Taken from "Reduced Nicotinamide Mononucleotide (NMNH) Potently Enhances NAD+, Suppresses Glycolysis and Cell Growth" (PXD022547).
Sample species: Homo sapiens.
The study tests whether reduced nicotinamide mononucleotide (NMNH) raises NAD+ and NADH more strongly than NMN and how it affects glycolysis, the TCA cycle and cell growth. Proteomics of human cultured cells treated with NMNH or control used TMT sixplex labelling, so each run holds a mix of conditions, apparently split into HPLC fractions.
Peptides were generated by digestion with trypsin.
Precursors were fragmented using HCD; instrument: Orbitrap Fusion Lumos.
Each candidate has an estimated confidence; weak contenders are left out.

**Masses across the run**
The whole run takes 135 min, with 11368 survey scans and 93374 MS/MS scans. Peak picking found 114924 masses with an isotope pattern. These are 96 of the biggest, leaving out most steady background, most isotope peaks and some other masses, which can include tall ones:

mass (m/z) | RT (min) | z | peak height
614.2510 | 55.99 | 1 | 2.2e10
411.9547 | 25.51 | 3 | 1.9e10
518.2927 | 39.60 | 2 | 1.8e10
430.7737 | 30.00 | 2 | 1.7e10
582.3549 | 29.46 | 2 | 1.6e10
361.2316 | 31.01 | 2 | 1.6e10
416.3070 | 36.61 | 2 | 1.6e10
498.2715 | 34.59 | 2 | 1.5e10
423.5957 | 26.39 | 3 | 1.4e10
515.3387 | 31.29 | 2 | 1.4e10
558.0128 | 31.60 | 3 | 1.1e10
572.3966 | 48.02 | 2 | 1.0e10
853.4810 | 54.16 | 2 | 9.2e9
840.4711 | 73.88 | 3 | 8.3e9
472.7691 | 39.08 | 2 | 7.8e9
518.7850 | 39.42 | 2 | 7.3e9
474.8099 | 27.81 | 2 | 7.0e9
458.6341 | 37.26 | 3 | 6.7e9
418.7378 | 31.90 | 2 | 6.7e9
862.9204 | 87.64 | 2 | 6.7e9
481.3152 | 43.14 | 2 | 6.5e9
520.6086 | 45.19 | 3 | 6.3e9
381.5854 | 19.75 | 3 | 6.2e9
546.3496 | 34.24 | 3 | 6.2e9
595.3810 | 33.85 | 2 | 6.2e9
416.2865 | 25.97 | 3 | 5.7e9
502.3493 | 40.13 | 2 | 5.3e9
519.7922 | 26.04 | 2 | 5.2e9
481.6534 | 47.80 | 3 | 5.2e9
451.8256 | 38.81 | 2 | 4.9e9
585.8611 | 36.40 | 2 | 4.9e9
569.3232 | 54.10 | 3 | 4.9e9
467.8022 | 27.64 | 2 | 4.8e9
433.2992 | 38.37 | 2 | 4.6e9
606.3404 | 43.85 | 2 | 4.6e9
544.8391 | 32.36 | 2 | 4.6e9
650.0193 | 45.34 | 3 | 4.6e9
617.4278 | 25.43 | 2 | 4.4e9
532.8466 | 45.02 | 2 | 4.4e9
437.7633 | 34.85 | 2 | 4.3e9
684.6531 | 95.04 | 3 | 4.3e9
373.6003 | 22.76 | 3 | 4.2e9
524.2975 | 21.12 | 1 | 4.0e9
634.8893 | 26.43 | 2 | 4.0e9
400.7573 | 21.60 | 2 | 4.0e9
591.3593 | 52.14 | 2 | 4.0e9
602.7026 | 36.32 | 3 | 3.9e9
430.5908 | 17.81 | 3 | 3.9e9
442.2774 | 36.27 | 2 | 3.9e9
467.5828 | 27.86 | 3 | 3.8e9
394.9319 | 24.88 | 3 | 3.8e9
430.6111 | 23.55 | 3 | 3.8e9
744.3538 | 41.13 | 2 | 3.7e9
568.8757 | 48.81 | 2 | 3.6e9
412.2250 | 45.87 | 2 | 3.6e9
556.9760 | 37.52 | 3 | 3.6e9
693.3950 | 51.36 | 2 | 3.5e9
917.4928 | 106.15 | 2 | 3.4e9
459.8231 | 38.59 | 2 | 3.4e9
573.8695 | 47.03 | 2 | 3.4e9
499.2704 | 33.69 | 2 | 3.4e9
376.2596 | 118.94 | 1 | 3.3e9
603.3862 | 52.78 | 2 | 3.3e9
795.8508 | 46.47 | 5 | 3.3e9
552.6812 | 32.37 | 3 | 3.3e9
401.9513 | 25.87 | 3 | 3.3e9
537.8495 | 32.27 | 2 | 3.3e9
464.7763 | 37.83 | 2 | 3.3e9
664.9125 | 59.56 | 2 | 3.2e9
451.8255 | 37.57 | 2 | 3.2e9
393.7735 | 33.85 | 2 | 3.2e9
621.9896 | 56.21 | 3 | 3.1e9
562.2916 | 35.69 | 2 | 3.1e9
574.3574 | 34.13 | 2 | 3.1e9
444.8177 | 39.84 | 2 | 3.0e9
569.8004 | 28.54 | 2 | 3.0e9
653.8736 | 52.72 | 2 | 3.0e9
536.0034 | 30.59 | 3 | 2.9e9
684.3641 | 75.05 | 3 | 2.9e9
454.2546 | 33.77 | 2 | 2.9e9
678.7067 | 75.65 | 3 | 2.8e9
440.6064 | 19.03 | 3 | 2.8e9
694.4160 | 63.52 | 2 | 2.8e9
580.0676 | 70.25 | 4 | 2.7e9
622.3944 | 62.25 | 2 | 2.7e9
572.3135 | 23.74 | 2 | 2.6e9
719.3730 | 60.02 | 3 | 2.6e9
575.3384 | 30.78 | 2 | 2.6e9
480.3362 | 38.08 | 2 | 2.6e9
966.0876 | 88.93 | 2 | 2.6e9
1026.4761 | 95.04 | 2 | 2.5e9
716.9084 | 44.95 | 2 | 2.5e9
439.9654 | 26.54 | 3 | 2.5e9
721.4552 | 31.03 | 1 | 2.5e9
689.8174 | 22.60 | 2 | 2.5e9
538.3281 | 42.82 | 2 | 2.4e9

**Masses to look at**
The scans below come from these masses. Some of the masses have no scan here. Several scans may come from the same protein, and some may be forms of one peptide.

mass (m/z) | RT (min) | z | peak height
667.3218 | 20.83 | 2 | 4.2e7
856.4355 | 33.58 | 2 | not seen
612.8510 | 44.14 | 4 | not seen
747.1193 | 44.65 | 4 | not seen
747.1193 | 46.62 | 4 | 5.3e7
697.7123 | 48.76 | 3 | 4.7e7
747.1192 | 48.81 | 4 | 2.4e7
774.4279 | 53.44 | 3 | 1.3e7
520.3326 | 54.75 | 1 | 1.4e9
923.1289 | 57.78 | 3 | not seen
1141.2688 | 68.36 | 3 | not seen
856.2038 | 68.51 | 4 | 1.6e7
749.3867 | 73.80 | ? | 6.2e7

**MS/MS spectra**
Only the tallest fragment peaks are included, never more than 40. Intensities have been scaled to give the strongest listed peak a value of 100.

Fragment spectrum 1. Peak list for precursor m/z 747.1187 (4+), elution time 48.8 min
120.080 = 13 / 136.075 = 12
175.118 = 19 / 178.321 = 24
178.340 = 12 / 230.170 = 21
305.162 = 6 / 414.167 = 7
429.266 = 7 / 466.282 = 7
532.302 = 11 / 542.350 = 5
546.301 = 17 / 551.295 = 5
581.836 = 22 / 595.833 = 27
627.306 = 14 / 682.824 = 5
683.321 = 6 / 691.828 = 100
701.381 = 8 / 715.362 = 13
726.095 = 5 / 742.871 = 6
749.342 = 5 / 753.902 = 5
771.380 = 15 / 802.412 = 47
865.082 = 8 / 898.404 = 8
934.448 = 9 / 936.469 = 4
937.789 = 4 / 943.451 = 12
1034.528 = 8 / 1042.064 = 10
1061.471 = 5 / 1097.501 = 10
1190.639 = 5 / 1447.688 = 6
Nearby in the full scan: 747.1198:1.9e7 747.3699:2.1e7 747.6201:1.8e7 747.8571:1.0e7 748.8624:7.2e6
Potential peptides:
1) (+229.16)-GTGK(+229.16)EC(+57.02)VPNSN(+0.98)ERYYGYTGAFR (prob. 99%)
From: Serotransferrin (TF, Q29443, Bos taurus), a common contaminant
Fragment annotation: 175.118 (y(1)), 551.295 (y(5)), 771.380 (y(7)), 934.448 (y(8)), 1097.501 (y(9)), 627.306 (y(10)^2), 691.828 (y(11)^2), 749.342 (y(12)^2), 898.404 (y(15)^2), 466.282 (b(5)^2), 546.301 (b(6)^2), 595.833 (b(7)^2), 701.381 (b(9)^2), 802.412 (b(11)^2), 865.082 (b(19)^3), 937.789 (b(21)^3), 305.162 (y(2)-NH3), 682.824 (y(11)-H2O^2), 683.321 (y(11)-NH3^2), 936.469 (b(13)-NH3^2), 742.871 (precursor-NH3^4), 120.080 (imm. F), 136.075 (imm. Y), 230.170 (cleaved tag)

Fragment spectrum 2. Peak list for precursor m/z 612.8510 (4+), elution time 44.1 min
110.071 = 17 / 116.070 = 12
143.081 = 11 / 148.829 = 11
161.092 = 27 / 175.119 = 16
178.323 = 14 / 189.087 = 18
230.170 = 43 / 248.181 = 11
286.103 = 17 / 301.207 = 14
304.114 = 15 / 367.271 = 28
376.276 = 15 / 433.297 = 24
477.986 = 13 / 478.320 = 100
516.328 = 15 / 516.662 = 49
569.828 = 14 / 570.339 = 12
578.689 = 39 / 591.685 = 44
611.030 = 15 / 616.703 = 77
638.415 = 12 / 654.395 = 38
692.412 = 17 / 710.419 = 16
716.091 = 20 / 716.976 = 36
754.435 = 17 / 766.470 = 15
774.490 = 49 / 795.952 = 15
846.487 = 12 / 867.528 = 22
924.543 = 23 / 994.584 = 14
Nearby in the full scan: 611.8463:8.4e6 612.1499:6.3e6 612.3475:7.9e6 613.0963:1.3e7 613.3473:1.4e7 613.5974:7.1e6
Potential peptides:
1) TSDANINWNNLK(+229.16)DK(+229.16)K(+229.16) (prob. 85%)
From: Serotransferrin (TF, Q29443, Bos taurus), a common contaminant
Fragment annotation: 376.276 (y(1)), 367.271 (y(2)^2), 716.976 (y(6)^2), 478.320 (y(6)^3), 189.087 (b(2)), 304.114 (b(3)), 286.103 (b(3)-H2O), 161.092 (a(2)), 230.170 (cleaved tag)

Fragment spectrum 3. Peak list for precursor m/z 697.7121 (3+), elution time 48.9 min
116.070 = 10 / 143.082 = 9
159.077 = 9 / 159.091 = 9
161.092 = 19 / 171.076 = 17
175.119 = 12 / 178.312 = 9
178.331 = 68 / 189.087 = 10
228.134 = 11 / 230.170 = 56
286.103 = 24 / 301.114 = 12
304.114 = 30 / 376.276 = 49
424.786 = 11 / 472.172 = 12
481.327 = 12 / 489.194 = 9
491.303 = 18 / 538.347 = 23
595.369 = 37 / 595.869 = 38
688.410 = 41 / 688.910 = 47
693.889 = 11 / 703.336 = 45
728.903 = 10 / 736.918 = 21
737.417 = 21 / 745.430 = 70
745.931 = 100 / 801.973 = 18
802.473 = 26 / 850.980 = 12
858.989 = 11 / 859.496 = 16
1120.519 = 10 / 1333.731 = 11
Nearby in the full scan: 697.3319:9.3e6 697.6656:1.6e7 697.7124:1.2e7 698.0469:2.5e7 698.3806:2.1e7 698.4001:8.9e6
Against scan 2, this peptide measures about 357.26 Da lighter. The peaks in common include scan 2's b(2), b(3) and y(1). Shifted by that mass, divided by the ion's charge: scan 2's y(6)^2 to 538.347 (y(5)^2 here).
Potential peptides:
1) TSDANINWNNLK(+229.16)DK(+229.16) (prob. 99%)
From: Serotransferrin (TF, Q29443, Bos taurus), a common contaminant
Fragment annotation: 376.276 (y(1)), 491.303 (y(2)), 424.786 (y(3)^2), 481.327 (y(4)^2), 538.347 (y(5)^2), 595.369 (y(6)^2), 688.410 (y(7)^2), 745.430 (y(8)^2), 801.973 (y(9)^2), 858.989 (y(10)^2), 189.087 (b(2)), 304.114 (b(3)), 489.194 (b(5)), 736.918 (y(8)-NH3^2), 171.076 (b(2)-H2O), 286.103 (b(3)-H2O), 472.172 (b(5)-NH3), 161.092 (a(2)), 228.134 (internal NI), 301.114 (internal DAN), 159.091 (imm. W), 230.170 (cleaved tag), 595.869 (y(6)^2 iso1), 688.910 (y(7)^2 iso1), 737.417 (y(8)-NH3^2 iso1), 745.931 (y(8)^2 iso1), 802.473 (y(9)^2 iso1), 859.496 (y(10)^2 iso1)

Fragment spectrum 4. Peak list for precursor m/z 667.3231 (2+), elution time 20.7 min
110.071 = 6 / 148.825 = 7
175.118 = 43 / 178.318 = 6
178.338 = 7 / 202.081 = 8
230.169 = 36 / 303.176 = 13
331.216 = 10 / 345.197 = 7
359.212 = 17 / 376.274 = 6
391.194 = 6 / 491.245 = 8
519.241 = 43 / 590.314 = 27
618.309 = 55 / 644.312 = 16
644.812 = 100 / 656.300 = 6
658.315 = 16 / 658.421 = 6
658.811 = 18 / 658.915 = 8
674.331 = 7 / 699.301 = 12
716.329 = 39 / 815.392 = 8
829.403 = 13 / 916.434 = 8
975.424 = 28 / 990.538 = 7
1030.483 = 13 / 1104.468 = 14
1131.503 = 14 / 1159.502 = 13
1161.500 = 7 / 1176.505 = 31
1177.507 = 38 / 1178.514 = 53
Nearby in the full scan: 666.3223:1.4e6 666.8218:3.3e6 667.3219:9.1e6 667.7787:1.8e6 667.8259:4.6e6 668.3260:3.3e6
Potential peptides:
1) (+229.16)-EC(+57.02)VPNSNER (prob. 99%)
From: Serotransferrin (TF, Q29443, Bos taurus), a common contaminant
Fragment annotation: 175.118 (y(1)), 716.329 (y(6)), 815.392 (y(7)), 975.424 (y(8)), 359.212 (b(1)), 519.241 (b(2)), 618.309 (b(3)), 829.403 (b(5)), 916.434 (b(6)), 1030.483 (b(7)), 699.301 (y(6)-NH3), 331.216 (a(1)), 491.245 (a(2)), 590.314 (a(3)), 658.315 (precursor-H2O^2), 658.811 (precursor-NH3^2), 202.081 (internal NS), 230.169 (cleaved tag)

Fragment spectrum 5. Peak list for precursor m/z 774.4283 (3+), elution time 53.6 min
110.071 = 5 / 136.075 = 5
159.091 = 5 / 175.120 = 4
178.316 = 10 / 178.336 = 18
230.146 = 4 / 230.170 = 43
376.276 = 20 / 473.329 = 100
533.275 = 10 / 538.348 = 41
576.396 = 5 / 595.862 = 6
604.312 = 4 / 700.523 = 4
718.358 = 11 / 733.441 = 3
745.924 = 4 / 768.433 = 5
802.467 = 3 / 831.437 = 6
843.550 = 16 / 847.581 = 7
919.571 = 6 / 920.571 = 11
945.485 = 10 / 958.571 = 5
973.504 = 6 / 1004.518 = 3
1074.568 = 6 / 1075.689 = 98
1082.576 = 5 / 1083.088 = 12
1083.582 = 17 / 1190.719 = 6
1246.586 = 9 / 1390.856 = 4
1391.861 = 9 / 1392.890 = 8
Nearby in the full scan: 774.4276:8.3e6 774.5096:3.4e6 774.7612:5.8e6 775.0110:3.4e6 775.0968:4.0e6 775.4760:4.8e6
Potential peptides:
1) (+229.16)-TSDANINWN(+0.98)NLK(+229.16)DK(+229.16) (prob. 98%)
From: Serotransferrin (TF, Q29443, Bos taurus), a common contaminant
Fragment annotation: 376.276 (y(1)), 1075.689 (y(5)), 538.348 (y(5)^2), 1190.719 (y(6)), 595.862 (y(6)^2), 745.924 (y(8)^2), 802.467 (y(9)^2), 533.275 (b(3)), 604.312 (b(4)), 718.358 (b(5)), 831.437 (b(6)), 945.485 (b(7)), 1246.586 (b(9)), 973.504 (b(13)^2), 768.433 (precursor-H2O^3), 159.091 (imm. W), 230.170 (cleaved tag)

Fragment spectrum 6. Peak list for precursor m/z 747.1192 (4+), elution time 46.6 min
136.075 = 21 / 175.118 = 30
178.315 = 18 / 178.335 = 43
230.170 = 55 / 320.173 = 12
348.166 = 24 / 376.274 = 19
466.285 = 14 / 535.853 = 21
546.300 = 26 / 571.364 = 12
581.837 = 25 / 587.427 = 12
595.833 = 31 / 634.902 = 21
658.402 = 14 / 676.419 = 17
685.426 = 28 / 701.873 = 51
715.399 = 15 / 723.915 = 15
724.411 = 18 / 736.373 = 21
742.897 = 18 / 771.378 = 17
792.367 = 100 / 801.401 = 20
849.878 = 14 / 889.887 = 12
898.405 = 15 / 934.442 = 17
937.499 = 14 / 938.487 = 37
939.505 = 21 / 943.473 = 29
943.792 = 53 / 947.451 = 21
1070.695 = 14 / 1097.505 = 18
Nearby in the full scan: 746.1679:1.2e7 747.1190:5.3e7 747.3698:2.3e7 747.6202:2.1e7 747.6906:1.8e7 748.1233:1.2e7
Same precursor as scan 1, but 2 min earlier. A modification may sit on another residue here, which would move the fragments between the two sites. Shared peaks include that scan's b(5)^2, b(6)^2, b(7)^2, y(1), y(7), y(8), y(9) and y(15)^2.
Potential peptides:
1) (+229.16)-GTGK(+229.16)EC(+57.02)VPN(+0.98)SNERYYGYTGAFR (prob. 90%)
From: Serotransferrin (TF, Q29443, Bos taurus), a common contaminant
Fragment annotation: 175.118 (y(1)), 771.378 (y(7)), 934.442 (y(8)), 1097.505 (y(9)), 792.367 (y(13)^2), 849.878 (y(14)^2), 898.405 (y(15)^2), 466.285 (b(5)^2), 546.300 (b(6)^2), 595.833 (b(7)^2), 701.873 (b(9)^2), 889.887 (y(15)-NH3^2), 136.075 (imm. Y), 230.170 (cleaved tag)

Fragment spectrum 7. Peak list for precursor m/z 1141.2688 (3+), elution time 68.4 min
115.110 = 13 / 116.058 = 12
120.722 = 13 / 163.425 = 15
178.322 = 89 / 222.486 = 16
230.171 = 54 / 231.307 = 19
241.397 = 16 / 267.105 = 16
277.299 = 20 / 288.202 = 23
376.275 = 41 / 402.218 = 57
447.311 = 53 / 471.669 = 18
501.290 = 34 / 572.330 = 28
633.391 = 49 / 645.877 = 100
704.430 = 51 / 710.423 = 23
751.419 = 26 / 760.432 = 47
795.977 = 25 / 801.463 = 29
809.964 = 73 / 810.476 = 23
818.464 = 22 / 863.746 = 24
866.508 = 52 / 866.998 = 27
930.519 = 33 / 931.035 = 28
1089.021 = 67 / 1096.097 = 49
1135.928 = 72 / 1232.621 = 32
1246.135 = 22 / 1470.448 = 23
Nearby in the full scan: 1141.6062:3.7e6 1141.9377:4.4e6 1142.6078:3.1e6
Potential peptides:
1) (+229.16)-GDVAFVK(+229.16)DQTVIQNTDGNNNEAWAK(+229.16) (prob. 99%)
From: Serotransferrin (TF, Q29443, Bos taurus), a common contaminant
Fragment annotation: 376.275 (y(1)), 447.311 (y(2)), 633.391 (y(3)), 704.430 (y(4)), 1232.621 (y(9)), 402.218 (b(2)), 501.290 (b(3)), 572.330 (b(4)), 818.464 (b(6)), 645.877 (b(8)^2), 760.432 (b(10)^2), 809.964 (b(11)^2), 866.508 (b(12)^2), 751.419 (b(10)-H2O^2), 230.171 (cleaved tag)

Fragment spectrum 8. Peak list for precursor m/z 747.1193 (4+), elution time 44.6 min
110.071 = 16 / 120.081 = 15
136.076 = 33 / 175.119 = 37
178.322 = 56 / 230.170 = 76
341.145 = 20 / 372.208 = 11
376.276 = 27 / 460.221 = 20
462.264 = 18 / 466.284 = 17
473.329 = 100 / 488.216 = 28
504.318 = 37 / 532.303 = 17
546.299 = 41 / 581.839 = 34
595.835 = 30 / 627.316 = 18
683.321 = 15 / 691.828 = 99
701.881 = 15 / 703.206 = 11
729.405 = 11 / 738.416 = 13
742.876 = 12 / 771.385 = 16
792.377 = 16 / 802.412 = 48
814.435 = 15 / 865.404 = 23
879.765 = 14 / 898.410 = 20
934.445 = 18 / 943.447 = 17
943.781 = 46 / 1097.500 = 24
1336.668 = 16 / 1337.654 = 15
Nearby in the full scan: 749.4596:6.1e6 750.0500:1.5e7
The same precursor as scan 6, but 2 min earlier. A modification may sit on another residue here, which would move the fragments between the two sites. Recurring here: scan 6's b(5)^2, b(6)^2, b(7)^2, y(1), y(7), y(8), y(9) and y(15)^2.
Potential peptides:
1) (+229.16)-GTGK(+229.16)EC(+57.02)VPNSN(+0.98)ERYYGYTGAFR (prob. 75%)
2) (+229.16)-GTGK(+229.16)EC(+57.02)VPN(+0.98)SNERYYGYTGAFR (prob. 15%)
The fragments leave the site open.
From: Serotransferrin (TF, Q29443, Bos taurus), a common contaminant
Fragment annotation under the best match: 175.119 (y(1)), 771.385 (y(7)), 934.445 (y(8)), 1097.500 (y(9)), 627.316 (y(10)^2), 691.828 (y(11)^2), 898.410 (y(15)^2), 466.284 (b(5)^2), 546.299 (b(6)^2), 595.835 (b(7)^2), 802.412 (b(11)^2), 683.321 (y(11)-NH3^2), 120.081 (imm. F), 136.076 (imm. Y), 230.170 (cleaved tag)

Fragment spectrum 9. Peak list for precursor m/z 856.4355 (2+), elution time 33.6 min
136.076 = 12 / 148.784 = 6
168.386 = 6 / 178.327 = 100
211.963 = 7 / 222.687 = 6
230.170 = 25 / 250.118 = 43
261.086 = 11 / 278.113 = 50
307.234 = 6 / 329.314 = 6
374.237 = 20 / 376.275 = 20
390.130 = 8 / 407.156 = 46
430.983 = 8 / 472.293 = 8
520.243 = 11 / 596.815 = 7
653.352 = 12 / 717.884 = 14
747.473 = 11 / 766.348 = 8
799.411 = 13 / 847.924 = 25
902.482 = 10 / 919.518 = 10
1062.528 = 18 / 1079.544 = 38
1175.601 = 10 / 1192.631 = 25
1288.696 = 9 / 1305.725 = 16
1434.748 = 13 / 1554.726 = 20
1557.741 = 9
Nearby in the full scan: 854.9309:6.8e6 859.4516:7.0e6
Potential peptides:
1) NYELLC(+57.02)GDNTRK(+229.16) (prob. 99%)
From: Serotransferrin (TF, Q29443, Bos taurus), a common contaminant
Fragment annotation: 376.275 (y(1)), 747.473 (y(4)), 919.518 (y(6)), 1079.544 (y(7)), 1192.631 (y(8)), 596.815 (y(8)^2), 1305.725 (y(9)), 653.352 (y(9)^2), 1434.748 (y(10)), 717.884 (y(10)^2), 799.411 (y(11)^2), 278.113 (b(2)), 407.156 (b(3)), 520.243 (b(4)), 902.482 (y(6)-NH3), 1062.528 (y(7)-NH3), 1175.601 (y(8)-NH3), 1288.696 (y(9)-NH3), 261.086 (b(2)-NH3), 390.130 (b(3)-NH3), 250.118 (a(2)), 847.924 (precursor-NH3^2), 136.076 (imm. Y), 230.170 (cleaved tag)

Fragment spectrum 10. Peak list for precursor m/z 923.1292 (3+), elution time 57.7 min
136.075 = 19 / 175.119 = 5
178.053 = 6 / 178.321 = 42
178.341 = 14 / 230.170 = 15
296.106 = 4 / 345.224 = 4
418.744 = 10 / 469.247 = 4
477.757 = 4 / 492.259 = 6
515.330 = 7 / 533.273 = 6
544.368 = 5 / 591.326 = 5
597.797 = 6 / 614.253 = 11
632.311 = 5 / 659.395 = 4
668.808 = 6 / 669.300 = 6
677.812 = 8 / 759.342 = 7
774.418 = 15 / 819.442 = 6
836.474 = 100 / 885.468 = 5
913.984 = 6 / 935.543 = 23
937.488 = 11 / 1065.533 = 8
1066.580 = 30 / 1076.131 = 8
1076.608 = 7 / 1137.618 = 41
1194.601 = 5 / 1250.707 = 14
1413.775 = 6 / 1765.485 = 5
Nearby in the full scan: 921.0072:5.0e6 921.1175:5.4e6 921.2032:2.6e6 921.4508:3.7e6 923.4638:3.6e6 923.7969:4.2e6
Potential peptides:
1) K(+229.16)SVDDYQEC(+57.02)YLAMVPSHAVVAR (prob. 80%)
2) (+229.16)-KSVDDYQEC(+57.02)YLAMVPSHAVVAR (prob. 20%)
The fragments leave the site open.
From: Serotransferrin (TF, Q29443, Bos taurus), a common contaminant
Fragment annotation under the best match: 175.119 (y(1)), 345.224 (y(3)), 515.330 (y(5)), 836.474 (y(8)), 418.744 (y(8)^2), 935.543 (y(9)), 1066.580 (y(10)), 1137.618 (y(11)), 1250.707 (y(12)), 1413.775 (y(13)), 544.368 (b(3)), 659.395 (b(4)), 774.418 (b(5)), 937.488 (b(6)), 469.247 (b(6)^2), 1065.533 (b(7)), 533.273 (b(7)^2), 1194.601 (b(8)), 597.797 (b(8)^2), 677.812 (b(9)^2), 759.342 (b(10)^2), 819.442 (y(8)-NH3), 668.808 (b(9)-H2O^2), 669.300 (b(9)-NH3^2), 492.259 (internal PSHAV), 591.326 (internal PSHAVV), 136.075 (imm. Y), 230.170 (cleaved tag)

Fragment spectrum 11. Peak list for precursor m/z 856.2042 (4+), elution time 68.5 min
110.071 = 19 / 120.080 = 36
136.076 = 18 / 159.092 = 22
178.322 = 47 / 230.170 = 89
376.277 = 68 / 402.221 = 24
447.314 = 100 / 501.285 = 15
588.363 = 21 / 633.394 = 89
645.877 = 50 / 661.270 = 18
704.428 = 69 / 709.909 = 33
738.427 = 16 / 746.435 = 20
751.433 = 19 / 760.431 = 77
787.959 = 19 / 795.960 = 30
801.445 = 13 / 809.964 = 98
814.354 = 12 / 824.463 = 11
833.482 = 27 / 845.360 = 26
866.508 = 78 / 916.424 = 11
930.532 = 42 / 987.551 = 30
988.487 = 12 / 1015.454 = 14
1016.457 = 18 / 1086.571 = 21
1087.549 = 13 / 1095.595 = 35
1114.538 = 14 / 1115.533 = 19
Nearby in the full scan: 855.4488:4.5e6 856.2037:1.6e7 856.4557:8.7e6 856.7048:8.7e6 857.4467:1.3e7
The same neutral mass as scan 7, at another charge and at about the same time. The peaks in common include that scan's b(8)^2, b(10)^2, b(11)^2, b(12)^2, y(1), y(2), y(3) and y(4).
Potential peptides:
1) (+229.16)-GDVAFVK(+229.16)DQTVIQNTDGNNNEAWAK(+229.16) (prob. 99%)
From: Serotransferrin (TF, Q29443, Bos taurus), a common contaminant
Fragment annotation: 376.277 (y(1)), 447.314 (y(2)), 633.394 (y(3)), 704.428 (y(4)), 833.482 (y(5)), 402.221 (b(2)), 501.285 (b(3)), 588.363 (b(7)^2), 645.877 (b(8)^2), 709.909 (b(9)^2), 760.431 (b(10)^2), 809.964 (b(11)^2), 866.508 (b(12)^2), 930.532 (b(13)^2), 987.551 (b(14)^2), 1095.595 (b(16)^2), 1115.533 (y(18)-NH3^2), 751.433 (b(10)-H2O^2), 801.445 (b(11)-NH3^2), 120.080 (imm. F), 159.092 (imm. W), 230.170 (cleaved tag)

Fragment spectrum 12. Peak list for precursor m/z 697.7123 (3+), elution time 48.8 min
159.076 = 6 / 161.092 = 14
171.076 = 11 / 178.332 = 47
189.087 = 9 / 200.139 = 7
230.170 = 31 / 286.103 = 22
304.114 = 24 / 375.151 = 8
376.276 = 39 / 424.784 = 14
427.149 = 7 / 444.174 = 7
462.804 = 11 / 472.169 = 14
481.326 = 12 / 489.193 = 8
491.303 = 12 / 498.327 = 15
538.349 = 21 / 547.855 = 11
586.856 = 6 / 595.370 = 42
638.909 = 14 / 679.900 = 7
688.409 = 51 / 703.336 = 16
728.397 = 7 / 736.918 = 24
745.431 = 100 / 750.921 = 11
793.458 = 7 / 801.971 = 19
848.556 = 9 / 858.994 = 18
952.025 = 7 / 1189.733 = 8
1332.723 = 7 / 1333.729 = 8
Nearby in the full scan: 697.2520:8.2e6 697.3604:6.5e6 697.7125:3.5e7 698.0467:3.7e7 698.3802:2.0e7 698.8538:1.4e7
Same precursor as scan 3 and at about the same time. Shared peaks include scan 3's y(3)^2, y(4)^2, y(5)^2, y(6)^2, y(7)^2, y(8)^2, y(9)^2 and y(10)^2.
Potential peptides:
1) TSDANINWNNLK(+229.16)DK(+229.16) (prob. 99%)
From: Serotransferrin (TF, Q29443, Bos taurus), a common contaminant
Fragment annotation: 376.276 (y(1)), 491.303 (y(2)), 848.556 (y(3)), 424.784 (y(3)^2), 481.326 (y(4)^2), 538.349 (y(5)^2), 1189.733 (y(6)), 595.370 (y(6)^2), 688.409 (y(7)^2), 745.431 (y(8)^2), 801.971 (y(9)^2), 858.994 (y(10)^2), 952.025 (y(12)^2), 189.087 (b(2)), 304.114 (b(3)), 375.151 (b(4)), 489.193 (b(5)), 586.856 (y(6)-NH3^2), 679.900 (y(7)-NH3^2), 736.918 (y(8)-NH3^2), 793.458 (y(9)-NH3^2), 171.076 (b(2)-H2O), 286.103 (b(3)-H2O), 472.169 (b(5)-NH3), 161.092 (a(2)), 230.170 (cleaved tag)

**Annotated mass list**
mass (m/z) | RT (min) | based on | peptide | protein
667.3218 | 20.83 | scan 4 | (+229.16)-EC(+57.02)VPNSNER | TF of Bos taurus, a contaminant
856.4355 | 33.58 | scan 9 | NYELLC(+57.02)GDNTRK(+229.16) | TF of Bos taurus, a contaminant
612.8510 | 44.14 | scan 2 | TSDANINWNNLK(+229.16)DK(+229.16)K(+229.16) | TF of Bos taurus, a contaminant
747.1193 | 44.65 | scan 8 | (+229.16)-GTGK(+229.16)EC(+57.02)VPNSN(+0.98)ERYYGYTGAFR (site uncertain) | TF of Bos taurus, a contaminant
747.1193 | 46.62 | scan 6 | (+229.16)-GTGK(+229.16)EC(+57.02)VPN(+0.98)SNERYYGYTGAFR | TF of Bos taurus, a contaminant
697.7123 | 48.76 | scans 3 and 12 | TSDANINWNNLK(+229.16)DK(+229.16) | TF of Bos taurus, a contaminant
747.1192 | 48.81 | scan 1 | (+229.16)-GTGK(+229.16)EC(+57.02)VPNSN(+0.98)ERYYGYTGAFR | TF of Bos taurus, a contaminant
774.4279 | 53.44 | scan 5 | (+229.16)-TSDANINWN(+0.98)NLK(+229.16)DK(+229.16) | TF of Bos taurus, a contaminant
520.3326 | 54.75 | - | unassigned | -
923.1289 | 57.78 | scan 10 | K(+229.16)SVDDYQEC(+57.02)YLAMVPSHAVVAR (site uncertain) | TF of Bos taurus, a contaminant
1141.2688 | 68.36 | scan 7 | (+229.16)-GDVAFVK(+229.16)DQTVIQNTDGNNNEAWAK(+229.16) | TF of Bos taurus, a contaminant
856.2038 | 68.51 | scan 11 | (+229.16)-GDVAFVK(+229.16)DQTVIQNTDGNNNEAWAK(+229.16) | TF of Bos taurus, a contaminant
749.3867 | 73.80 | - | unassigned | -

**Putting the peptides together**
- Scans 1, 2, 3, 4, 5, 6, 7, 8, 9, 10, 11 and 12: 7 peptides of Serotransferrin (TF, Q29443, Bos taurus), a common contaminant. These scans cover residues 245-277, 457-471, 527-548 and 554-578 of its 704 residues.